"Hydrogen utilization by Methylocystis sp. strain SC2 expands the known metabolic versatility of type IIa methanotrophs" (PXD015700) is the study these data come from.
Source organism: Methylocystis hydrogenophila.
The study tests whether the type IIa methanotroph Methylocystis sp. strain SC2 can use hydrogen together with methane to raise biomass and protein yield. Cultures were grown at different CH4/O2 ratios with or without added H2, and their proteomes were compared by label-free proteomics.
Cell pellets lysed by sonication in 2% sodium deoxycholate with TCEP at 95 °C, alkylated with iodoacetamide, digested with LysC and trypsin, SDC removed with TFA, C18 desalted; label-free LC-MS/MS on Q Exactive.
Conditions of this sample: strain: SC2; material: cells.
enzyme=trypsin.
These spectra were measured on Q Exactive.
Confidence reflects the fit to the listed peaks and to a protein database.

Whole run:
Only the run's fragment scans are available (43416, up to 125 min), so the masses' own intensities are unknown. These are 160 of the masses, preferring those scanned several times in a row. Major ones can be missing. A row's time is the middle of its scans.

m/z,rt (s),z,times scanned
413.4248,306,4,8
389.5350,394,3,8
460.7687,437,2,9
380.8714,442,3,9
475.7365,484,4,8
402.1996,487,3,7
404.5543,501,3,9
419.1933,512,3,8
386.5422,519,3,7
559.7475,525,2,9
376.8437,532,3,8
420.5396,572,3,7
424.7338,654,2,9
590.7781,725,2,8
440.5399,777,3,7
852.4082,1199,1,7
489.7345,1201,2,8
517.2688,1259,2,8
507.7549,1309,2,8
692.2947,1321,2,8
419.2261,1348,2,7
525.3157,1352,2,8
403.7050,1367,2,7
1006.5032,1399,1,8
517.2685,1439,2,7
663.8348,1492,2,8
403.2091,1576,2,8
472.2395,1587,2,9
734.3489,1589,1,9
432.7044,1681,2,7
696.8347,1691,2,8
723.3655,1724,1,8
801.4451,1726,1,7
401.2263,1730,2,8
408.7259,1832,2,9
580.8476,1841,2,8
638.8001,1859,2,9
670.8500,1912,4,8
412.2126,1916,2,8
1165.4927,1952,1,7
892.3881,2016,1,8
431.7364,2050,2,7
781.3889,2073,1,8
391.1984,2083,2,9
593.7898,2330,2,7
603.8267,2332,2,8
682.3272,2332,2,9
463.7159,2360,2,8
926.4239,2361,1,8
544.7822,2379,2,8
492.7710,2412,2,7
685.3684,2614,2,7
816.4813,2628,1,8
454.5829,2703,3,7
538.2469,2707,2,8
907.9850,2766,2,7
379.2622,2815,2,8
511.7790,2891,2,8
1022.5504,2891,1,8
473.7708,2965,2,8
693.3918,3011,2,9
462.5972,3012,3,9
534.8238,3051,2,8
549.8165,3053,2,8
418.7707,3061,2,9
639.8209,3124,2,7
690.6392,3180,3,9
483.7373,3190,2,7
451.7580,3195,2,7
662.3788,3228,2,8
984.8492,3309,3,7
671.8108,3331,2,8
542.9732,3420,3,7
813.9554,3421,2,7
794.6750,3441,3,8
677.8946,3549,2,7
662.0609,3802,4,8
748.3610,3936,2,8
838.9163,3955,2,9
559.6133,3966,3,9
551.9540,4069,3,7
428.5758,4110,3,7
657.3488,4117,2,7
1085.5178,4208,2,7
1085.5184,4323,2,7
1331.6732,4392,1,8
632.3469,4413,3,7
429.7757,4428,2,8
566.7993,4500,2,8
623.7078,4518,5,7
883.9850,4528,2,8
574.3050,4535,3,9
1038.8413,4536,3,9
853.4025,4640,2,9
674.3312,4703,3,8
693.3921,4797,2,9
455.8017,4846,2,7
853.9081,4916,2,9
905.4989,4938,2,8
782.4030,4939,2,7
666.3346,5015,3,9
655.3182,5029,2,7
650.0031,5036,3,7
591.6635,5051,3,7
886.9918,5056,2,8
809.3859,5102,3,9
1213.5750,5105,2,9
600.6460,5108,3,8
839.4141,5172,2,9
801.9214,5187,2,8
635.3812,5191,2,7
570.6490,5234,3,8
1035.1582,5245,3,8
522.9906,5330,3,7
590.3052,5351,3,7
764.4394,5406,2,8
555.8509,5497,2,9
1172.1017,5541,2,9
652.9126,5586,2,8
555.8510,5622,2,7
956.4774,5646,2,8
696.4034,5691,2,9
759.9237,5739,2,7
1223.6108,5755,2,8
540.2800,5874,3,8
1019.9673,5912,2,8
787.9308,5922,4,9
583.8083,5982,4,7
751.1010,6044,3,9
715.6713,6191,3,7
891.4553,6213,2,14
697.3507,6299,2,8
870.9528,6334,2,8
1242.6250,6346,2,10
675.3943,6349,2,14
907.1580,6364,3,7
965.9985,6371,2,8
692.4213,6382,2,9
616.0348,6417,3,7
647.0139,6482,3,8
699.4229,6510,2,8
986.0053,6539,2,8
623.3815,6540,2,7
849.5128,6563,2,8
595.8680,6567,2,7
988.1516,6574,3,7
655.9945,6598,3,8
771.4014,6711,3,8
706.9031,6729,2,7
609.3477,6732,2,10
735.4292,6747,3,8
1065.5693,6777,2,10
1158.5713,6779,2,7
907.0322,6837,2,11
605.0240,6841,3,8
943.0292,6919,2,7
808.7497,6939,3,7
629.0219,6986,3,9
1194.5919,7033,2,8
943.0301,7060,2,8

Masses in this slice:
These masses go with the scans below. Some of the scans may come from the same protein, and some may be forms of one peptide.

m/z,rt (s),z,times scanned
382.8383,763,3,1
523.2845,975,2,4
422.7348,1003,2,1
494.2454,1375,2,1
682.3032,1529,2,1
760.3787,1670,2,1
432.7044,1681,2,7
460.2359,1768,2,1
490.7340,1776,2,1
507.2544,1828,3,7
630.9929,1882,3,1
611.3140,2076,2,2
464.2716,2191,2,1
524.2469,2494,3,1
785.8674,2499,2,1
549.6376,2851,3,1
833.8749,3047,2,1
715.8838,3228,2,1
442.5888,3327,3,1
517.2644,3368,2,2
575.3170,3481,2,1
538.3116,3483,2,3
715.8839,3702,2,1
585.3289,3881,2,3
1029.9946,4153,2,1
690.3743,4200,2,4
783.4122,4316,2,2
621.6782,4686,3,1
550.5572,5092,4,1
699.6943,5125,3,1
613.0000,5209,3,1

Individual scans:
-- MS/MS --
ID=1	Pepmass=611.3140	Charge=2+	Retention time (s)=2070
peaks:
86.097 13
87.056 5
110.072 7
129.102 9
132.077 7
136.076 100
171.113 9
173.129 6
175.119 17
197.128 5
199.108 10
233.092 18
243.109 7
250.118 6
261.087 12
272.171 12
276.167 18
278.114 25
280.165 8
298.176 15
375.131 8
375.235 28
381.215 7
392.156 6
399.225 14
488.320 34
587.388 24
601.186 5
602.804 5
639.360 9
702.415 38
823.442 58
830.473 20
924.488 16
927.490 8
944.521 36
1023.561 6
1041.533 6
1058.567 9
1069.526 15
Putative peptide: YNNQDVIVTR (prob. 99%)
Source protein: Uncharacterized protein (F7D13_05820, A0ABX6EGQ5, Methylocystis rosea)
Peak assignments: 86.097 = Imm-L/I | 87.056 = Imm-N | 136.076 = Imm-Y | 175.119 = y1 | 243.109 = int(NQ) | 250.118 = a2 | 261.087 = b2-NH3 | 276.167 = y2 | 278.114 = b2 | 375.131 = b3-NH3 | 375.235 = y3 | 392.156 = b3 | 488.320 = y4 | 587.388 = y5 | 602.804 = prec-NH3 2+ | 702.415 = y6 | 830.473 = y7 | 927.490 = y8-NH3 | 944.521 = y8 | 1041.533 = y9-NH3 | 1058.567 = y9

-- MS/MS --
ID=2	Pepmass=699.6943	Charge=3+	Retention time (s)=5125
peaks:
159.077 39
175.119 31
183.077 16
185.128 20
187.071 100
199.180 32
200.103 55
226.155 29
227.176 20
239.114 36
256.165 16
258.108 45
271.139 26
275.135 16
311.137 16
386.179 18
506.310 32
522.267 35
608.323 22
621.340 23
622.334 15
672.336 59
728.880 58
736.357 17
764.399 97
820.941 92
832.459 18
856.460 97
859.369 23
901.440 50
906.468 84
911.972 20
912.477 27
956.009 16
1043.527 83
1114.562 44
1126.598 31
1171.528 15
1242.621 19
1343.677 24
Putative peptide: GEAQALALTQAHGIDDFLAR (prob. 99%)
Source protein: Single-stranded-DNA-specific exonuclease RecJ (recJ, A0ABX6ECC9, Methylocystis rosea)
Peak assignments: 159.077 = a2 | 175.119 = y1 | 185.128 = int(AL) | 187.071 = b2 | 200.103 = int(AQ) | 256.165 = int(ALA) | 258.108 = b3 | 271.139 = int(AQA) | 506.310 = y4 | 522.267 = y9 2+ | 621.340 = y5 | 672.336 = y12 2+ | 728.880 = y13 2+ | 736.357 = y6 | 764.399 = y14 2+ | 820.941 = y15 2+ | 856.460 = y16 2+ | 906.468 = y8 | 911.972 = y17-NH3 2+ | 912.477 = y17-NH3 2+ iso1 | 956.009 = y18 2+ | 1043.527 = y9 | 1114.562 = y10 | 1242.621 = y11 | 1343.677 = y12

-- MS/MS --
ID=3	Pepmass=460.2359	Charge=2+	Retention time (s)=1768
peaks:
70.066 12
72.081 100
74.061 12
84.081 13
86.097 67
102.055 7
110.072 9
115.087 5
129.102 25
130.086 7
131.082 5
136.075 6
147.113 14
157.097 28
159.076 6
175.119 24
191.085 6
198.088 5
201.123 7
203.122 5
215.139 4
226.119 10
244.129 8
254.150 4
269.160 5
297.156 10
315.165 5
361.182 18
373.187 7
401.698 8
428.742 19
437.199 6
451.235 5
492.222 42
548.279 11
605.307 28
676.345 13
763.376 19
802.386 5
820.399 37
Putative peptide: VGSAIMGER (prob. 99%)
Source protein: Pyridoxal phosphate homeostasis protein (EHO51_02520, A0A3G8M147, Methylocystis rosea)
Peak assignments: 72.081 = Imm-V | 86.097 = Imm-L/I | 102.055 = Imm-E | 129.102 = a2 | 131.082 = int(SA-CO) | 157.097 = b2 | 159.076 = int(SA) | 175.119 = y1 | 226.119 = b3-H2O | 244.129 = b3 | 297.156 = b4-H2O | 315.165 = b4 | 361.182 = y3 | 373.187 = y7-H2O 2+ | 401.698 = y8-H2O 2+ | 451.235 = prec-H2O 2+ | 492.222 = y4 | 605.307 = y5 | 676.345 = y6 | 763.376 = y7 | 802.386 = y8-H2O | 820.399 = y8

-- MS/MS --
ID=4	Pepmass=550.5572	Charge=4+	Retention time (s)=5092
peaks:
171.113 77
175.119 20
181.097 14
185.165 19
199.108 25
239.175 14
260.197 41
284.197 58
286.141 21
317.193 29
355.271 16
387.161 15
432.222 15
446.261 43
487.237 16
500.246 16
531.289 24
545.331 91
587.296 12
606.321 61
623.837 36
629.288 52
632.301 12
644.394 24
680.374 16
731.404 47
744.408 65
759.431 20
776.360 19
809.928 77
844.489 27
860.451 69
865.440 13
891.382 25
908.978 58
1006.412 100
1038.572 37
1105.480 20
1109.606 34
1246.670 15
Putative peptide: IGLVPTMGALHAGHLSLVDAAR (prob. 99%)
Source protein: Pantothenate synthetase (panC, A0A3G8M841, Methylocystis rosea)
Peak assignments: 171.113 = b2 | 175.119 = y1 | 181.097 = int(PT-H2O) | 199.108 = int(PT) | 284.197 = b3 | 286.141 = int(VDA) | 317.193 = y3 | 432.222 = y4 | 531.289 = y5 | 606.321 = y18 3+ | 623.837 = y12 2+ | 680.374 = y13 2+ | 731.404 = y7 | 744.408 = y15 2+ | 809.928 = y16 2+ | 844.489 = y8 | 860.451 = y17 2+ | 908.978 = y18 2+ | 1038.572 = y10 | 1109.606 = y11 | 1246.670 = y12

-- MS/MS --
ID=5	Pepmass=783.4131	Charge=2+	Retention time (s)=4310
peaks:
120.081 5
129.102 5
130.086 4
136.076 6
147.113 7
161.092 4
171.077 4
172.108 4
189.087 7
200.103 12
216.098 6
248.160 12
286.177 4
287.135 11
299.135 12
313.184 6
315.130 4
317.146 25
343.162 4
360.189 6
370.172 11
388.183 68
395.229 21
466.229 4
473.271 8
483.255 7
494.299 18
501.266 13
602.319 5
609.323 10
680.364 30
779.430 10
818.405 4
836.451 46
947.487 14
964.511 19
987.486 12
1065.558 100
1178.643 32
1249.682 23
Putative peptide: TSQAITQGVADVFTK (prob. 99%)
Source protein: Signal recognition particle receptor FtsY (ftsY, A0A3G8M0T4, Methylocystis rosea)
Peak assignments: 120.081 = Imm-F | 129.102 = y1-H2O | 130.086 = y1-NH3 | 147.113 = y1 | 161.092 = a2 | 171.077 = b2-H2O | 172.108 = int(QA-CO) | 189.087 = b2 | 200.103 = int(QA) | 216.098 = int(SQ) | 248.160 = y2 | 286.177 = int(AIT) | 287.135 = int(SQA) | 299.135 = b3-H2O | 313.184 = int(QAI) | 317.146 = b3 | 343.162 = int(GVAD) | 360.189 = a4 | 370.172 = b4-H2O | 388.183 = b4 | 395.229 = y3 | 473.271 = a5 | 483.255 = b5-H2O | 494.299 = y4 | 501.266 = b5 | 602.319 = b6 | 609.323 = y5 | 680.364 = y6 | 779.430 = y7 | 836.451 = y8 | 947.487 = y9-NH3 | 964.511 = y9 | 1065.558 = y10 | 1178.643 = y11 | 1249.682 = y12

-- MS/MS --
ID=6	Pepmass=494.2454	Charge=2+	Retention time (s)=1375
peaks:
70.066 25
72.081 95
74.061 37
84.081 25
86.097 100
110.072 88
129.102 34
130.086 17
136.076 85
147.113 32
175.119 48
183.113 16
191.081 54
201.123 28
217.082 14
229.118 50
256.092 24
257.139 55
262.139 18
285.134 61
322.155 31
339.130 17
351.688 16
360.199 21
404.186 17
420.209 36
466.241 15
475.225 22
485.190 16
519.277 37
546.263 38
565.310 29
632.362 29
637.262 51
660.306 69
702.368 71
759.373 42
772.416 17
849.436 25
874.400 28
Putative peptide: LDVNADNAR (prob. 99%)
Source protein: GNAT family N-acetyltransferase (F7D13_15485, A0ABX6ELC1, Methylocystis rosea)
Peak assignments: 72.081 = Imm-V | 86.097 = Imm-L/I | 175.119 = y1 | 201.123 = a2 | 229.118 = b2 | 360.199 = y3 | 475.225 = y4 | 546.263 = y5 | 660.306 = y6 | 759.373 = y7 | 874.400 = y8

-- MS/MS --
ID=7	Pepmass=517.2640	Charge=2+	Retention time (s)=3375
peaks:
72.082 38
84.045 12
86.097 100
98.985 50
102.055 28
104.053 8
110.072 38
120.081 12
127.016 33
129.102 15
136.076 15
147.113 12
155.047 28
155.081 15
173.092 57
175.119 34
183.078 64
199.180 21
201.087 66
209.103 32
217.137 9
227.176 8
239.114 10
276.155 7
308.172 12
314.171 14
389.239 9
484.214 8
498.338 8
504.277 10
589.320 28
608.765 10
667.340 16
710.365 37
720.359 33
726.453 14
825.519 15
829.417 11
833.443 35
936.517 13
Putative peptide: AELMAELEK (prob. 99%)
Source protein: Signal recognition particle receptor FtsY (ftsY, A0A3G8M0T4, Methylocystis rosea)
Peak assignments: 84.045 = Imm-E-H2O | 86.097 = Imm-L/I | 102.055 = Imm-E | 104.053 = Imm-M | 129.102 = y1-H2O | 147.113 = y1 | 173.092 = a2 | 183.078 = b2-H2O | 201.087 = b2 | 276.155 = y2 | 314.171 = b3 | 389.239 = y3 | 589.320 = y5 | 720.359 = y6 | 833.443 = y7
Likely also present: AHVIDILPR [z=2] - 175.119 = y1 | 209.103 = b2 | 308.172 = b3 | 498.338 = y4 | 726.453 = y6 | 825.519 = y7

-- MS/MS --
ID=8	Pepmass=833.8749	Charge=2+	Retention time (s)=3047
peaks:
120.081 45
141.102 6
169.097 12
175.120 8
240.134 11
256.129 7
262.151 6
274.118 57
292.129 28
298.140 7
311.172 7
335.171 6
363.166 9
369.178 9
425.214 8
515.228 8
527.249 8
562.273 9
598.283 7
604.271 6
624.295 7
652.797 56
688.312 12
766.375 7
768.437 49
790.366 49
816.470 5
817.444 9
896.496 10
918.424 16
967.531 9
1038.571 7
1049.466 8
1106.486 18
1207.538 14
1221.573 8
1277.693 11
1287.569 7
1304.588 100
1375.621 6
Putative peptide: GSFAPTGMQPMHYSR (prob. 99%)
Source protein: L,D-transpeptidase (F7D13_09085, A0ABX6EHB9, Methylocystis rosea)
Peak assignments: 120.081 = Imm-F | 141.102 = int(AP-CO) | 169.097 = int(AP) | 175.120 = y1 | 256.129 = int(PTG) | 262.151 = y2 | 274.118 = b3-H2O | 292.129 = b3 | 335.171 = a4 | 363.166 = b4 | 425.214 = y3 | 515.228 = int(PTGMQ) | 562.273 = y4 | 604.271 = y10 2+ | 652.797 = y11 2+ | 688.312 = y12 2+ | 790.366 = y6 | 918.424 = y7 | 1049.466 = y8 | 1106.486 = y9 | 1207.538 = y10 | 1287.569 = y11-NH3 | 1304.588 = y11 | 1375.621 = y12

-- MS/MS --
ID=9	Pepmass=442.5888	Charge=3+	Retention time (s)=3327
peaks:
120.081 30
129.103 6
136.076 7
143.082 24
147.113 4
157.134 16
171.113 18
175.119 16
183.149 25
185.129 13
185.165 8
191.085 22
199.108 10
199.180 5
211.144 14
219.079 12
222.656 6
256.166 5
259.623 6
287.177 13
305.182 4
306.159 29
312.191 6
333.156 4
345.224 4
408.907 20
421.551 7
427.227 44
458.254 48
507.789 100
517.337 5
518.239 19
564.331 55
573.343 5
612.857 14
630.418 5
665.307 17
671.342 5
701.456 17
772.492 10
Putative peptide: TPIVGAVDELRR (prob. 99%)
Source protein: Pantothenate synthetase (panC, A0A3G8M841, Methylocystis rosea)
Peak assignments: 171.113 = a2 | 175.119 = y1 | 183.149 = int(PI-CO) | 199.108 = b2 | 211.144 = int(PI) | 222.656 = y3 2+ | 287.177 = y4 2+ | 312.191 = b3 | 408.907 = y11 3+ | 458.254 = y8 2+ | 507.789 = y9 2+ | 564.331 = y10 2+ | 573.343 = y4 | 612.857 = y11 2+ | 671.342 = y5-NH3

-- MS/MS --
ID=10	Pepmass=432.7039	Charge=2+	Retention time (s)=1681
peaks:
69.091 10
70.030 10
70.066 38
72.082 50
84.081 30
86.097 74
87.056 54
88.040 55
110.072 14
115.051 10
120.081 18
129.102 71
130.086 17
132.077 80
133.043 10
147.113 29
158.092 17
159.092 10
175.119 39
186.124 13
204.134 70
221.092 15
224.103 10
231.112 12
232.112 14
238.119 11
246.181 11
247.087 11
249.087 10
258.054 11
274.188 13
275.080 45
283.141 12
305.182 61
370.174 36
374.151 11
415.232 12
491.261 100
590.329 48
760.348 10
Putative peptide: NC[+57.0215]VWTGK (prob. 99%)
Source protein: Uncharacterized protein (F7D13_13045, A0ABX6EJD1, Methylocystis rosea)
Peak assignments: 72.082 = Imm-V | 84.081 = Imm-K-NH3 | 87.056 = a1 | 129.102 = y1-H2O | 130.086 = y1-NH3 | 133.043 = Imm-C(cam) | 147.113 = y1 | 159.092 = Imm-W | 186.124 = y2-H2O | 204.134 = y2 | 247.087 = a2 | 258.054 = b2-NH3 | 275.080 = b2 | 305.182 = y3 | 374.151 = b3 | 491.261 = y4 | 590.329 = y5

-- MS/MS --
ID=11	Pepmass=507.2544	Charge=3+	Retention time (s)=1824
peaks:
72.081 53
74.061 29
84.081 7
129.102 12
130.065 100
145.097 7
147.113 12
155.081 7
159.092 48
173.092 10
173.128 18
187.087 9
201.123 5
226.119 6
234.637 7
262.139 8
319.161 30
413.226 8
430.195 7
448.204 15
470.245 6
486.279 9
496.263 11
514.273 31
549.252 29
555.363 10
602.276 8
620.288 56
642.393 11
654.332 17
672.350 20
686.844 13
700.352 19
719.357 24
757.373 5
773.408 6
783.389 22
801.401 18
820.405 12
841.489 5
Putative peptide: RAQGTWTVATEGDK (prob. 99%)
Source protein: Uncharacterized protein (F7D13_13045, A0ABX6EJD1, Methylocystis rosea)
Peak assignments: 72.081 = Imm-V | 74.061 = y1 2+ | 84.081 = Imm-K-NH3 | 129.102 = y1-H2O | 145.097 = int(AT-CO) | 147.113 = y1 | 155.081 = int(AT-H2O) | 159.092 = Imm-W | 173.092 = int(AT) | 173.128 = int(TV-CO) | 201.123 = int(TV) | 262.139 = y2 | 319.161 = y3 | 413.226 = b4 | 430.195 = y4-H2O | 448.204 = y4 | 486.279 = a5 | 496.263 = b5-H2O | 514.273 = b5 | 549.252 = y5 | 602.276 = y6-H2O | 620.288 = y6 | 700.352 = b6 | 719.357 = y7 | 773.408 = a7 | 783.389 = b7-H2O | 801.401 = b7 | 820.405 = y8

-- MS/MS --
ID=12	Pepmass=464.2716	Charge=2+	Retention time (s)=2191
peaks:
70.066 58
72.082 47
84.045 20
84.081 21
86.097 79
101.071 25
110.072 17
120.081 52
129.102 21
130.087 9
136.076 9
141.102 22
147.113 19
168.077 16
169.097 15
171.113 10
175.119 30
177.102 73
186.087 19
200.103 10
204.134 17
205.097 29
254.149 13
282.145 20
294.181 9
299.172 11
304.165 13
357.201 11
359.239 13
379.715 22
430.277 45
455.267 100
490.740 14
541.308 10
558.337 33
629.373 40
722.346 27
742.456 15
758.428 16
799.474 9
Putative peptide: QGLAQAALR (prob. 99%)
Source protein: Patatin-like phospholipase family protein (F7D13_09695, A0ABX6EI17, Methylocystis rosea)
Peak assignments: 84.045 = Imm-Q-NH3 | 86.097 = Imm-L/I | 101.071 = a1 | 168.077 = b2-H2O | 171.113 = int(GL) | 175.119 = y1 | 186.087 = b2 | 200.103 = int(AQ) | 282.145 = b3-NH3 | 299.172 = b3 | 359.239 = y3 | 430.277 = y4 | 455.267 = prec-H2O 2+ | 541.308 = y5-NH3 | 558.337 = y5 | 629.373 = y6 | 742.456 = y7 | 799.474 = y8

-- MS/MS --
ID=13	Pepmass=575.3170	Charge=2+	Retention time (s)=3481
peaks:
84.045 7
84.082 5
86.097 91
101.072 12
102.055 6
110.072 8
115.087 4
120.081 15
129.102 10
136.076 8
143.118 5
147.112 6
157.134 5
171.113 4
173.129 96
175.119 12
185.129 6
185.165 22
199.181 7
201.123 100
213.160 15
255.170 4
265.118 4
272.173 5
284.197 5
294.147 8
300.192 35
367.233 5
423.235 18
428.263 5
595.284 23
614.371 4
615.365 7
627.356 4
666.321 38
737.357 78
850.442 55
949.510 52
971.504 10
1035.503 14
Putative peptide: TVVLAAGDTFR (prob. 99%)
Source protein: Signal recognition particle receptor FtsY (ftsY, A0A3G8M0T4, Methylocystis rosea)
Peak assignments: 86.097 = Imm-L/I | 120.081 = Imm-F | 157.134 = int(LA-CO) | 173.129 = a2 | 175.119 = y1 | 185.129 = int(LA) | 185.165 = int(VL-CO) | 201.123 = b2 | 213.160 = int(VL) | 284.197 = int(VLA) | 300.192 = b3 | 423.235 = y3 | 595.284 = y5 | 666.321 = y6 | 737.357 = y7 | 850.442 = y8 | 949.510 = y9

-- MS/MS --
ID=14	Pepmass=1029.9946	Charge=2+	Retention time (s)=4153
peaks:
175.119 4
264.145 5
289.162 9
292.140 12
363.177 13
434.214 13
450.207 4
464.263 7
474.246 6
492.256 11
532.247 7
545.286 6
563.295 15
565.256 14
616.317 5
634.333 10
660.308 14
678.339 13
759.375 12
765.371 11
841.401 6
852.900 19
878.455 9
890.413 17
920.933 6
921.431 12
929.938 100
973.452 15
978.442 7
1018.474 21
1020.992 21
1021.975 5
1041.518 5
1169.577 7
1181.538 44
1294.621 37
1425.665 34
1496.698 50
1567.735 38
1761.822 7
Putative peptide: LSPGHAAMLYQMVQNEGGR (prob. 99%)
Source protein: L,D-transpeptidase (F7D13_09085, A0ABX6EHB9, Methylocystis rosea)
Peak assignments: 175.119 = y1 | 289.162 = y3 | 292.140 = int(PGH) | 363.177 = int(PGHA) | 434.214 = int(PGHAA) | 464.263 = a5 | 474.246 = b5-H2O | 492.256 = b5 | 532.247 = y5 | 545.286 = b6-H2O | 563.295 = b6 | 565.256 = int(PGHAAM) | 616.317 = b7-H2O | 634.333 = b7 | 660.308 = y6 | 759.375 = y7 | 765.371 = b8 | 852.900 = y15 2+ | 878.455 = b9 | 890.413 = y8 | 920.933 = y17-H2O 2+ | 921.431 = y17-NH3 2+ | 929.938 = y17 2+ | 973.452 = y18 2+ | 1018.474 = y9 | 1020.992 = prec-H2O 2+ | 1041.518 = b10 | 1169.577 = b11 | 1181.538 = y10 | 1294.621 = y11 | 1425.665 = y12 | 1496.698 = y13 | 1567.735 = y14 | 1761.822 = y16

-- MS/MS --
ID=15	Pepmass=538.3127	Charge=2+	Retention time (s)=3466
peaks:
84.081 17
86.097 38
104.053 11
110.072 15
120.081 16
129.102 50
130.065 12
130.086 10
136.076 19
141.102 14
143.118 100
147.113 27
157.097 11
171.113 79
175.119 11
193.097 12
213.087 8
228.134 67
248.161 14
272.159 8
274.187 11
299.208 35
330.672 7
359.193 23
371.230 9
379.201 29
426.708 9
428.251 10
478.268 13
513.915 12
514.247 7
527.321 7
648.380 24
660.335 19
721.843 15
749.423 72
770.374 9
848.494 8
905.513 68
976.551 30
Putative peptide: VAGVTGLVMTK (prob. 99%)
Source protein: Signal recognition particle receptor FtsY (ftsY, A0A3G8M0T4, Methylocystis rosea)
Peak assignments: 84.081 = Imm-K-NH3 | 86.097 = Imm-L/I | 104.053 = Imm-M | 129.102 = y1-H2O | 130.086 = y1-NH3 | 143.118 = a2 | 147.113 = y1 | 157.097 = int(GV) | 171.113 = b2 | 228.134 = b3 | 248.161 = y2 | 272.159 = int(TGL) | 371.230 = int(VTGL) | 379.201 = y3 | 428.251 = b5 | 478.268 = y4 | 648.380 = y6 | 749.423 = y7 | 848.494 = y8 | 905.513 = y9 | 976.551 = y10

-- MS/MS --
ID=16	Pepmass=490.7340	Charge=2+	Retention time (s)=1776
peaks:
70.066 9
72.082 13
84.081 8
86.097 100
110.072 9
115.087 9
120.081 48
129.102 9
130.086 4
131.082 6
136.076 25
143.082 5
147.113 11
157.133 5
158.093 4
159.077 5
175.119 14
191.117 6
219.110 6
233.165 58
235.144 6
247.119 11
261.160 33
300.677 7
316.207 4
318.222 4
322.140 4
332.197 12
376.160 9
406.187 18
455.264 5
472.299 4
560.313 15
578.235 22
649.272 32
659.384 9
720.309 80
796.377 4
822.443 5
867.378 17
Putative peptide: IFAAGDAC[+57.0215]R (prob. 99%)
Source protein: Patatin-like phospholipase family protein (F7D13_09695, A0ABX6EI17, Methylocystis rosea)
Peak assignments: 86.097 = Imm-L/I | 115.087 = int(AA-CO) | 120.081 = Imm-F | 143.082 = int(AA) | 158.093 = y1-NH3 | 175.119 = y1 | 233.165 = a2 | 261.160 = b2 | 332.197 = b3 | 406.187 = y3 | 578.235 = y5 | 649.272 = y6 | 720.309 = y7 | 867.378 = y8
Likely also present: SAYVTVNAR [z=2] - 159.077 = b2 | 322.140 = b3 | 560.313 = y5 | 659.384 = y6 | 822.443 = y7

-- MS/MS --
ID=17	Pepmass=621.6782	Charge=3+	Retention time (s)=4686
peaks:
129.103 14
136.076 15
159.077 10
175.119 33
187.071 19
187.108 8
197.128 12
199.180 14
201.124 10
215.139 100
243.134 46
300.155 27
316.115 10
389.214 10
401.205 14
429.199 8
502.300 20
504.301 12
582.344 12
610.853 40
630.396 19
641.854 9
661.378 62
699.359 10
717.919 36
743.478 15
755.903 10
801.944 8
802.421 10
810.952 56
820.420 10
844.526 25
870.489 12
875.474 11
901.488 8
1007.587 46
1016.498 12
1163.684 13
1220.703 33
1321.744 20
Putative peptide: LEGELTGGVYTLKLVDR (prob. 99%)
Source protein: Uncharacterized protein (F7D13_13045, A0ABX6EJD1, Methylocystis rosea)
Peak assignments: 136.076 = Imm-Y | 159.077 = int(TG) | 175.119 = y1 | 187.071 = int(EG) | 215.139 = a2 | 243.134 = b2 | 300.155 = b3 | 316.115 = int(EGE) | 389.214 = y3 | 401.205 = a4 | 429.199 = b4 | 502.300 = y4 | 504.301 = y8 2+ | 582.344 = y10 2+ | 610.853 = y11 2+ | 630.396 = y5 | 661.378 = y12 2+ | 717.919 = y13 2+ | 743.478 = y6 | 801.944 = y15-H2O 2+ | 810.952 = y15 2+ | 844.526 = y7 | 875.474 = y16 2+ | 1007.587 = y8 | 1163.684 = y10 | 1220.703 = y11 | 1321.744 = y12

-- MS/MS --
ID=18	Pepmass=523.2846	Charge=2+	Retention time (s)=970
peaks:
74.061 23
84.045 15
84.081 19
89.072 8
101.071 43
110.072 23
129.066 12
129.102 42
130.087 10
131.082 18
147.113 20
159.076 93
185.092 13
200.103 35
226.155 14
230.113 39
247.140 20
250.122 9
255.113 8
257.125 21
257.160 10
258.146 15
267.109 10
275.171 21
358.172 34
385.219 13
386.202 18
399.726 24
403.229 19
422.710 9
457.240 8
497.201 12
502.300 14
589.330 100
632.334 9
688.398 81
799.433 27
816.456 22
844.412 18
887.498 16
Putative peptide: TGAQVSVQQK (prob. 99%)
Source protein: Integration host factor subunit beta (ihfB, A0A3G8M8F6, Methylocystis rosea)
Peak assignments: 74.061 = a1 | 84.045 = Imm-Q-NH3 | 84.081 = Imm-K-NH3 | 101.071 = Imm-Q | 129.066 = int(GA) | 129.102 = y1-H2O | 130.087 = y1-NH3 | 131.082 = a2 | 147.113 = y1 | 159.076 = b2 | 200.103 = int(AQ) | 230.113 = b3 | 257.125 = int(QQ) | 257.160 = y2-H2O | 258.146 = y2-NH3 | 275.171 = y2 | 358.172 = b4 | 385.219 = y3-H2O | 386.202 = y3-NH3 | 399.726 = y7-H2O 2+ | 403.229 = y3 | 457.240 = b5 | 502.300 = y4 | 589.330 = y5 | 688.398 = y6 | 799.433 = y7-NH3 | 816.456 = y7 | 887.498 = y8

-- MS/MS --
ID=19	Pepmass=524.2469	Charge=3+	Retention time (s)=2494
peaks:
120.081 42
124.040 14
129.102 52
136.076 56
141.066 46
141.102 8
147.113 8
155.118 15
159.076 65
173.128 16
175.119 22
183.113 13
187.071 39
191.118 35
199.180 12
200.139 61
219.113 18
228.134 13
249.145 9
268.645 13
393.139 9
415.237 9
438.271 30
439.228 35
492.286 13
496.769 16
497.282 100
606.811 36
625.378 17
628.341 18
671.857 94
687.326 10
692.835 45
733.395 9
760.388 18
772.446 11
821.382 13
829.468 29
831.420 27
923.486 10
Putative peptide: GEGDYGYGFKPGAPR (prob. 99%)
Source protein: Uncharacterized protein (F7D13_05820, A0ABX6EGQ5, Methylocystis rosea)
Peak assignments: 120.081 = Imm-F | 136.076 = Imm-Y | 159.076 = a2 | 175.119 = y1 | 187.071 = b2 | 249.145 = y5 2+ | 393.139 = int(GDYG) | 415.237 = y8 2+ | 496.769 = y9 2+ | 497.282 = y5 | 606.811 = y11 2+ | 625.378 = y6 | 692.835 = y13 2+ | 772.446 = y7 | 829.468 = y8

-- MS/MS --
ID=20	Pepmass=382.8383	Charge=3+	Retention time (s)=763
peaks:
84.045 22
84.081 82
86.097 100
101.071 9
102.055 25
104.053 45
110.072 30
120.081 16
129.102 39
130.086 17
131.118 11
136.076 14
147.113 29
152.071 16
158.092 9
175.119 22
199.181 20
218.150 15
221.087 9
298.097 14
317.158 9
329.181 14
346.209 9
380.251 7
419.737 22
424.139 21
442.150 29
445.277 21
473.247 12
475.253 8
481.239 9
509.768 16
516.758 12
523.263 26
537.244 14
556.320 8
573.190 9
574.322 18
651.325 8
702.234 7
Putative peptide: unknown

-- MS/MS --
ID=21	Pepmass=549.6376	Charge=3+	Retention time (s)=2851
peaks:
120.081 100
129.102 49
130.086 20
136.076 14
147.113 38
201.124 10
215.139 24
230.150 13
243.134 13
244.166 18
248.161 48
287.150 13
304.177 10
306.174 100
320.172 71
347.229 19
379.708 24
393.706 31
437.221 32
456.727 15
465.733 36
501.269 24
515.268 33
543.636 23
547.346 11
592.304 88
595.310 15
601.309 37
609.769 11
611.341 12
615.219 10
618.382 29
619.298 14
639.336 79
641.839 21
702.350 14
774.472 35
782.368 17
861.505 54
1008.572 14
Putative peptide: FRPTHFSGVATVVTK (prob. 99%)
Source protein: Pantothenate synthetase (panC, A0A3G8M841, Methylocystis rosea)
Peak assignments: 120.081 = Imm-F | 129.102 = y1-H2O | 130.086 = y1-NH3 | 147.113 = y1 | 201.124 = int(TV) | 215.139 = y4-NH3 2+ | 230.150 = y2-H2O | 248.161 = y2 | 287.150 = b2-NH3 | 304.177 = b2 | 320.172 = b5 2+ | 347.229 = y3 | 393.706 = b6 2+ | 437.221 = b7 2+ | 456.727 = b8-H2O 2+ | 465.733 = b8 2+ | 515.268 = b9 2+ | 543.636 = prec-H2O 3+ | 547.346 = y5 | 592.304 = b11-H2O 2+ | 601.309 = b11 2+ | 611.341 = a5 | 618.382 = y6 | 639.336 = b5 | 641.839 = b12-H2O 2+ | 774.472 = y8 | 861.505 = y9 | 1008.572 = y10

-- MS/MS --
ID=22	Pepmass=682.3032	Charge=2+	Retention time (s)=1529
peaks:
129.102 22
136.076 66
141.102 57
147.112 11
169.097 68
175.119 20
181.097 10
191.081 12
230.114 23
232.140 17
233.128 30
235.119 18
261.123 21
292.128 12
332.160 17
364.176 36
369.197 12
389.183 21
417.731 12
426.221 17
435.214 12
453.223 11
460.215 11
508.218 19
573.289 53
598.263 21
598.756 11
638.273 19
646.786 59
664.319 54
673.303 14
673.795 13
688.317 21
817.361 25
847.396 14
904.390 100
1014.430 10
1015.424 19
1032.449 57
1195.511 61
Putative peptide: no peptide assigned

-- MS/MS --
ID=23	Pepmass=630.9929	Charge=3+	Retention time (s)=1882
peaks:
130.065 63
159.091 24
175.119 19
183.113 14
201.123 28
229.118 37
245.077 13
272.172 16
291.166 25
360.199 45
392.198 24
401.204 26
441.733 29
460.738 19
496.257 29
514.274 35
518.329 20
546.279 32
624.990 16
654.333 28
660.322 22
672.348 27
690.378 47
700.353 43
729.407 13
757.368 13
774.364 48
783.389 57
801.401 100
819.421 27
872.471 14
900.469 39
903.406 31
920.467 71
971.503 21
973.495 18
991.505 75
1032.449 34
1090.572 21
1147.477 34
Relative to scan 11, this peptide measures about 371.22 Da heavier. Shared peaks include scan 11's b5, b6 and b7. Moved by the same mass: scan 11's y1 to 518.329 (y5 here), y3 to 690.378 (y7 here), y4 to 819.421 (y8 here), y5 to 920.467 (y9 here), y6 to 991.505 (y10 here).
Putative peptide: RAQGTWTVATEGDKVSGK (prob. 99%)
Source protein: Uncharacterized protein (F7D13_13045, A0ABX6EJD1, Methylocystis rosea)
Peak assignments: 159.091 = Imm-W | 183.113 = int(TV-H2O) | 201.123 = int(TV) | 291.166 = y3 | 392.198 = b7-H2O 2+ | 401.204 = b7 2+ | 441.733 = b8-H2O 2+ | 460.738 = y9 2+ | 496.257 = y10 2+ | 514.274 = b5 | 518.329 = y5 | 624.990 = prec-H2O 3+ | 690.378 = y7 | 700.353 = b6 | 783.389 = b7-H2O | 801.401 = b7 | 819.421 = y8 | 872.471 = a8 | 900.469 = b8 | 920.467 = y9 | 971.503 = b9 | 973.495 = y10-H2O | 991.505 = y10 | 1090.572 = y11
Likely also present: LDEENNWGQR [z=2] - 175.119 = y1 | 229.118 = b2 | 360.199 = y3 | 546.279 = y4 | 660.322 = y5 | 774.364 = y6 | 903.406 = y7 | 1032.449 = y8 | 1147.477 = y9

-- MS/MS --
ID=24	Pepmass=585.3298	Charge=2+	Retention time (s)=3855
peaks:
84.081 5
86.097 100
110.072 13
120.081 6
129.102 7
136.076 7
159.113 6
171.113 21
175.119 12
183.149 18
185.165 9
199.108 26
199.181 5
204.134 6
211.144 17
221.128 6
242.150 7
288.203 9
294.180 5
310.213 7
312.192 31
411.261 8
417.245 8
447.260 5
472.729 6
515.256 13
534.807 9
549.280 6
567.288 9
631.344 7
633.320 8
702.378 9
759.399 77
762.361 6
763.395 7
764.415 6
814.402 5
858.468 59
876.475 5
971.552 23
Compared with scan 9, the neutral mass is about 156.10 Da lighter. The peaks in common include scan 9's b2, b3 and y1. Moved by the same mass, divided by the ion's charge: that scan's y4 to 417.245 (y3 here), y11 2+ to 534.807 (y10 2+ here).
Putative peptide: TPIVGAVDELR (prob. 99%)
Source protein: Pantothenate synthetase (panC, A0A3G8M841, Methylocystis rosea)
Peak assignments: 86.097 = Imm-L/I | 171.113 = a2 | 175.119 = y1 | 183.149 = int(PI-CO) | 199.108 = b2 | 211.144 = int(PI) | 288.203 = y2 | 294.180 = b3-H2O | 310.213 = int(PIV) | 312.192 = b3 | 411.261 = b4 | 417.245 = y3 | 534.807 = y10 2+ | 631.344 = y5 | 702.378 = y6 | 759.399 = y7 | 858.468 = y8 | 971.552 = y9
Likely also present: AAHSSIPVLIEGESGVGK [z=3] - 204.134 = y2 | 447.260 = y5 | 567.288 = b6 | 633.320 = y7 | 762.361 = y8

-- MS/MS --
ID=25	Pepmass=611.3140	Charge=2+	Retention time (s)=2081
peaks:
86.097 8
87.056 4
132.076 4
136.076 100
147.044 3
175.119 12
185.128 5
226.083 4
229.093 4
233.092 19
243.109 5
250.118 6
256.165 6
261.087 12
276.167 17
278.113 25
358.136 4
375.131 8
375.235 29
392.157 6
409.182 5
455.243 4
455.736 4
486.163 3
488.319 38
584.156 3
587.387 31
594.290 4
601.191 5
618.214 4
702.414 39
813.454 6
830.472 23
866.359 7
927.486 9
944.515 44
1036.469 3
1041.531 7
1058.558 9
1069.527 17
Same precursor as scan 1 and at about the same time. Shared peaks include that scan's y2, y3, y4, y5, y6, y7, y8 and y9.
Putative peptide: YNNQDVIVTR (prob. 99%)
Source protein: Uncharacterized protein (F7D13_05820, A0ABX6EGQ5, Methylocystis rosea)
Peak assignments: 86.097 = Imm-L/I | 87.056 = Imm-N | 136.076 = Imm-Y | 175.119 = y1 | 229.093 = int(NN) | 243.109 = int(NQ) | 250.118 = a2 | 261.087 = b2-NH3 | 276.167 = y2 | 278.113 = b2 | 358.136 = int(NQD) | 375.131 = b3-NH3 | 375.235 = y3 | 392.157 = b3 | 488.319 = y4 | 587.387 = y5 | 618.214 = b5-NH3 | 702.414 = y6 | 813.454 = y7-NH3 | 830.472 = y7 | 927.486 = y8-NH3 | 944.515 = y8 | 1041.531 = y9-NH3 | 1058.558 = y9

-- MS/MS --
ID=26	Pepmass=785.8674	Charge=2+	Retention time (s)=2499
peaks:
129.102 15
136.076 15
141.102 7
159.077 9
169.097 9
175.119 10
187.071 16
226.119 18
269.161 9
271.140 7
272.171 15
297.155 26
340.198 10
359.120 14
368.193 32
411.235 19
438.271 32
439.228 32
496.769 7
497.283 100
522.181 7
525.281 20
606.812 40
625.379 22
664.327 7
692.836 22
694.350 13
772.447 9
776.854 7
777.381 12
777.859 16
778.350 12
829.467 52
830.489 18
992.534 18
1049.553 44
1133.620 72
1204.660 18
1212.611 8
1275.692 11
The same neutral mass as scan 19, in a different charge state and at about the same time. Recurring here: scan 19's y1, y5, y6, y7, y8, y9 2+, y11 2+ and y13 2+.
Putative peptide: GEGDYGYGFKPGAPR (prob. 99%)
Source protein: Uncharacterized protein (F7D13_05820, A0ABX6EGQ5, Methylocystis rosea)
Peak assignments: 136.076 = Imm-Y | 141.102 = int(AP-CO) | 159.077 = a2 | 169.097 = int(AP) | 175.119 = y1 | 187.071 = b2 | 226.119 = int(PGA) | 272.171 = y2 | 359.120 = b4 | 496.769 = y9 2+ | 497.283 = y5 | 522.181 = b5 | 525.281 = y10 2+ | 606.812 = y11 2+ | 625.379 = y6 | 664.327 = y12 2+ | 692.836 = y13 2+ | 772.447 = y7 | 829.467 = y8 | 992.534 = y9 | 1049.553 = y10 | 1212.611 = y11

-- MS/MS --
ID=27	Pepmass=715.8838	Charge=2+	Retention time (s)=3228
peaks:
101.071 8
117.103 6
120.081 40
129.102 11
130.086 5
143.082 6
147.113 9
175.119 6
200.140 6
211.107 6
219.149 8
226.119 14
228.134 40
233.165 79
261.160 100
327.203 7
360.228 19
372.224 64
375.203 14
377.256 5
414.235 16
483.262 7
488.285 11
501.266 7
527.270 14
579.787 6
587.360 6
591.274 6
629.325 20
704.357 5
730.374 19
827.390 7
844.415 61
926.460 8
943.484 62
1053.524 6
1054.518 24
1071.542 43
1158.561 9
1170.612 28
Putative peptide: LFVQVNTGAEPQK (prob. 99%)
Source protein: Pyridoxal phosphate homeostasis protein (EHO51_02520, A0A3G8M147, Methylocystis rosea)
Peak assignments: 101.071 = Imm-Q | 120.081 = Imm-F | 129.102 = y1-H2O | 130.086 = y1-NH3 | 147.113 = y1 | 200.140 = int(VQ-CO) | 226.119 = int(PQ) | 228.134 = int(VQ) | 233.165 = a2 | 261.160 = b2 | 327.203 = int(VQV) | 360.228 = b3 | 372.224 = y3 | 375.203 = int(FVQ) | 488.285 = b4 | 501.266 = y4 | 527.270 = y10-H2O 2+ | 587.360 = b5 | 629.325 = y6 | 730.374 = y7 | 827.390 = y8-NH3 | 844.415 = y8 | 926.460 = y9-NH3 | 943.484 = y9 | 1053.524 = y10-H2O | 1054.518 = y10-NH3 | 1071.542 = y10 | 1170.612 = y11

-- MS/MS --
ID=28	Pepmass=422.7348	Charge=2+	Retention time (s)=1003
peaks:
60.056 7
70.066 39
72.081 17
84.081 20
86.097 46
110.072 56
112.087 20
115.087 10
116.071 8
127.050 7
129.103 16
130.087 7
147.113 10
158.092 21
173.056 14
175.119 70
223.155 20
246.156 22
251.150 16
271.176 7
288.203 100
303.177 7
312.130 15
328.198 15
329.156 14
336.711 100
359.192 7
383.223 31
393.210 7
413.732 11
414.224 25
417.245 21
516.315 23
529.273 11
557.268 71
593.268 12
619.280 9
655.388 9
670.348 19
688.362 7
Putative peptide: GDRVELR (prob. 80%)
Source protein: Integration host factor subunit beta (ihfB, A0A3G8M8F6, Methylocystis rosea), if the peptide is right
Peak assignments: 72.081 = Imm-V | 86.097 = Imm-L/I | 112.087 = Imm-R-NH3 | 158.092 = y1-NH3 | 173.056 = b2 | 175.119 = y1 | 271.176 = y2-NH3 | 288.203 = y2 | 312.130 = b3-NH3 | 328.198 = y5-NH3 2+ | 329.156 = b3 | 336.711 = y5 2+ | 413.732 = prec-H2O 2+ | 414.224 = prec-NH3 2+ | 417.245 = y3 | 516.315 = y4 | 529.273 = a5 | 557.268 = b5 | 655.388 = y5-NH3 | 670.348 = b6

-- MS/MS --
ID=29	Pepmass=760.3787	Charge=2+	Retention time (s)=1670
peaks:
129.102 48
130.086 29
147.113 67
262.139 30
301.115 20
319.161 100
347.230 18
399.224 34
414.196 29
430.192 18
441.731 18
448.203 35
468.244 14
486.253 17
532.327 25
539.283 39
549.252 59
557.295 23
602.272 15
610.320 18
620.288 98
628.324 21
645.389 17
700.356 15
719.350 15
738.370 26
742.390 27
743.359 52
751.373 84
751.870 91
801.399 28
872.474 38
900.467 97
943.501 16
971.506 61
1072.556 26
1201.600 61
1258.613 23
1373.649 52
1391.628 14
The same neutral mass as scan 11, at another charge, but 3 min earlier. The peaks in common include scan 11's b7, y1, y2, y3, y4, y5, y6 and y7.
Putative peptide: RAQGTWTVATEGDK (prob. 99%)
Source protein: Uncharacterized protein (F7D13_13045, A0ABX6EJD1, Methylocystis rosea)
Peak assignments: 129.102 = y1-H2O | 130.086 = y1-NH3 | 147.113 = y1 | 262.139 = y2 | 319.161 = y3 | 430.192 = y4-H2O | 441.731 = b8-H2O 2+ | 448.203 = y4 | 486.253 = b9 2+ | 549.252 = y5 | 602.272 = y6-H2O | 620.288 = y6 | 700.356 = b6 | 719.350 = y7 | 751.373 = prec-H2O 2+ | 751.870 = prec-NH3 2+ | 801.399 = b7 | 872.474 = a8 | 900.467 = b8 | 971.506 = b9 | 1072.556 = b10 | 1201.600 = b11 | 1258.613 = b12 | 1373.649 = b13

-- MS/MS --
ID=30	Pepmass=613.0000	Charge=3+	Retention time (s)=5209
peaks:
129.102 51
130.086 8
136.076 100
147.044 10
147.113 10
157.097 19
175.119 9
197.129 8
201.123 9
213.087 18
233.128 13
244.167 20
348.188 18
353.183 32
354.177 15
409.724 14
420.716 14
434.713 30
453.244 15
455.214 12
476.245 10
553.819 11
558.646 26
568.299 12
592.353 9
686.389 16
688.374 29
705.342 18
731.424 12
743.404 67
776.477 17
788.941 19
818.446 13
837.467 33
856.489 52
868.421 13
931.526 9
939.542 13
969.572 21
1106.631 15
Putative peptide: YPDIELHLIGPLQSNK (prob. 99%)
Source protein: Pyridoxal phosphate homeostasis protein (EHO51_02520, A0A3G8M147, Methylocystis rosea)
Peak assignments: 129.102 = y1-H2O | 130.086 = y1-NH3 | 136.076 = Imm-Y | 147.113 = y1 | 213.087 = int(PD) | 233.128 = a2 | 348.188 = y3 | 434.713 = b7 2+ | 455.214 = int(PDIE) | 476.245 = y4 | 553.819 = y10 2+ | 558.646 = y15 3+ | 568.299 = int(PDIEL) | 686.389 = y6 | 731.424 = y13 2+ | 743.404 = y7 | 788.941 = y14 2+ | 837.467 = y15 2+ | 856.489 = y8 | 868.421 = b7 | 969.572 = y9 | 1106.631 = y10

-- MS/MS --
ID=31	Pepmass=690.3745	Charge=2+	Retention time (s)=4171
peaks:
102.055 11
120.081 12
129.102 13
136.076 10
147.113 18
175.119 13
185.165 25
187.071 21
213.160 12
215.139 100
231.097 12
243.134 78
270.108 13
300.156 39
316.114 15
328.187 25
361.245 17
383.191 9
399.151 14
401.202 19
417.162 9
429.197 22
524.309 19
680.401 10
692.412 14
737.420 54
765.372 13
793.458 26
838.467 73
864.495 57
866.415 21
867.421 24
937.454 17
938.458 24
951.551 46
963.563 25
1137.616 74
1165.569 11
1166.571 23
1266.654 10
Against scan 17, this peptide measures about 483.28 Da lighter. Recurring here: scan 17's b2, b3 and b4. Shifted by that mass: that scan's y5 to 147.113 (y1 here), y7 to 361.245 (y3 here), y8 to 524.309 (y4 here), y10 to 680.401 (y6 here), y11 to 737.420 (y7 here).
Putative peptide: LEGELTGGVYTLK (prob. 99%)
Source protein: Uncharacterized protein (F7D13_13045, A0ABX6EJD1, Methylocystis rosea)
Peak assignments: 102.055 = Imm-E | 129.102 = y1-H2O | 136.076 = Imm-Y | 147.113 = y1 | 187.071 = int(EG) | 215.139 = a2 | 243.134 = b2 | 300.156 = b3 | 316.114 = int(EGE) | 361.245 = y3 | 401.202 = a4 | 429.197 = b4 | 524.309 = y4 | 680.401 = y6 | 737.420 = y7 | 838.467 = y8 | 951.551 = y9 | 1137.616 = y11 | 1266.654 = y12

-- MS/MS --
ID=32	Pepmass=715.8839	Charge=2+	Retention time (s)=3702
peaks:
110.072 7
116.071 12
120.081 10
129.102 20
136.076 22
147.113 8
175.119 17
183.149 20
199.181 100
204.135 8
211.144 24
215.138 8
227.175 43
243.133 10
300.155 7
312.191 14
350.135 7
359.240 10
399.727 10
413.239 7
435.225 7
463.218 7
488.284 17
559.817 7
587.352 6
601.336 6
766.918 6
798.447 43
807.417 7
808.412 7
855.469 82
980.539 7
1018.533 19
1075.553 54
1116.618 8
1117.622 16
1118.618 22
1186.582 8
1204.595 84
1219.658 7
Putative peptide: IIEGYGPNVEAIR (prob. 99%)
Source protein: Single-stranded-DNA-specific exonuclease RecJ (recJ, A0ABX6ECC9, Methylocystis rosea)
Peak assignments: 136.076 = Imm-Y | 175.119 = y1 | 199.181 = a2 | 215.138 = int(IE-CO) | 227.175 = b2 | 243.133 = int(IE) | 300.155 = int(IEG) | 350.135 = int(EGY) | 359.240 = y3 | 399.727 = y7 2+ | 413.239 = b4 | 463.218 = int(IEGY) | 488.284 = y4 | 587.352 = y5 | 798.447 = y7 | 855.469 = y8 | 1018.533 = y9 | 1075.553 = y10 | 1186.582 = y11-H2O | 1204.595 = y11

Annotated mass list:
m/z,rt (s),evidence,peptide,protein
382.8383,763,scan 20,unassigned,-
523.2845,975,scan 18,TGAQVSVQQK,ihfB
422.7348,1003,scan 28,GDRVELR (uncertain),"ihfB, if the peptide is right"
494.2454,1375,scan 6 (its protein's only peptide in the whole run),LDVNADNAR,GNAT family N-acetyltransferase (A0ABX6ELC1) (rests on one peptide)
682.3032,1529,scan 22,unassigned,-
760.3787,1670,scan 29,RAQGTWTVATEGDK,Uncharacterized protein (A0ABX6EJD1)
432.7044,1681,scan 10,NC[+57.0215]VWTGK,Uncharacterized protein (A0ABX6EJD1)
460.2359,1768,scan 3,VGSAIMGER,Pyridoxal phosphate homeostasis protein (A0A3G8M147)
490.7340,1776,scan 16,IFAAGDAC[+57.0215]R,Patatin-like phospholipase family protein (A0ABX6EI17)
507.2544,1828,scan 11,RAQGTWTVATEGDK,Uncharacterized protein (A0ABX6EJD1)
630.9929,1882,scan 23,RAQGTWTVATEGDKVSGK,Uncharacterized protein (A0ABX6EJD1)
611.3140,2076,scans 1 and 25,YNNQDVIVTR,Uncharacterized protein (A0ABX6EGQ5)
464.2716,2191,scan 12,QGLAQAALR,Patatin-like phospholipase family protein (A0ABX6EI17)
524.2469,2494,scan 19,GEGDYGYGFKPGAPR,Uncharacterized protein (A0ABX6EGQ5)
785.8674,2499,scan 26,GEGDYGYGFKPGAPR,Uncharacterized protein (A0ABX6EGQ5)
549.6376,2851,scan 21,FRPTHFSGVATVVTK,panC
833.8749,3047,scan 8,GSFAPTGMQPMHYSR,"L,D-transpeptidase (A0ABX6EHB9)"
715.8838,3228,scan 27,LFVQVNTGAEPQK,Pyridoxal phosphate homeostasis protein (A0A3G8M147)
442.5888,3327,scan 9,TPIVGAVDELRR,panC
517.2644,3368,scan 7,AELMAELEK,ftsY
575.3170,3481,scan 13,TVVLAAGDTFR,ftsY
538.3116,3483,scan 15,VAGVTGLVMTK,ftsY
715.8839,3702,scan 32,IIEGYGPNVEAIR,recJ
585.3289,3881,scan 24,TPIVGAVDELR,panC
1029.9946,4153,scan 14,LSPGHAAMLYQMVQNEGGR,"L,D-transpeptidase (A0ABX6EHB9)"
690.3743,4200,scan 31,LEGELTGGVYTLK,Uncharacterized protein (A0ABX6EJD1)
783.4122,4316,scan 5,TSQAITQGVADVFTK,ftsY
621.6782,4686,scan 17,LEGELTGGVYTLKLVDR,Uncharacterized protein (A0ABX6EJD1)
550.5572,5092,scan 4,IGLVPTMGALHAGHLSLVDAAR,panC
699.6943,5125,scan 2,GEAQALALTQAHGIDDFLAR,recJ
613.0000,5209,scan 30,YPDIELHLIGPLQSNK,Pyridoxal phosphate homeostasis protein (A0A3G8M147)

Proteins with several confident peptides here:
- Scans 1, 19, 25 and 26: 2 peptides of Uncharacterized protein (F7D13_05820, A0ABX6EGQ5, Methylocystis rosea). These scans cover residues 57-66 and 88-102 of its 183 residues.
- Scans 2 and 32: 2 peptides of Single-stranded-DNA-specific exonuclease RecJ (recJ, A0ABX6ECC9, Methylocystis rosea). These scans cover residues 29-48 and 135-147 of its 598 residues.
- Scans 3, 27 and 30: 3 peptides of Pyridoxal phosphate homeostasis protein (EHO51_02520, A0A3G8M147, Methylocystis rosea). These scans cover residues 72-87, 123-135 and 211-219 of its 223 residues.
- Scans 4, 9, 21 and 24: 4 peptides of Pantothenate synthetase (panC, A0A3G8M841, Methylocystis rosea). These scans cover residues 5-16, 28-49 and 125-139 of its 285 residues.
- Scans 5, 7, 13 and 15: 4 peptides of Signal recognition particle receptor FtsY (ftsY, A0A3G8M0T4, Methylocystis rosea). These scans cover residues 57-71, 174-184, 242-250 and 288-298 of its 354 residues.
- Scans 8 and 14: 2 peptides of L,D-transpeptidase (F7D13_09085, A0ABX6EHB9, Methylocystis rosea). These scans cover residues 60-74 and 113-131 of its 183 residues.
- Scans 10, 11, 17, 23, 29 and 31: 5 peptides of Uncharacterized protein (F7D13_13045, A0ABX6EJD1, Methylocystis rosea). These scans cover residues 36-53, 68-84 and 90-96 of its 123 residues.
- Scans 12 and 16: 2 peptides of Patatin-like phospholipase family protein (F7D13_09695, A0ABX6EI17, Methylocystis rosea). These scans cover residues 258-266 and 271-279 of its 287 residues.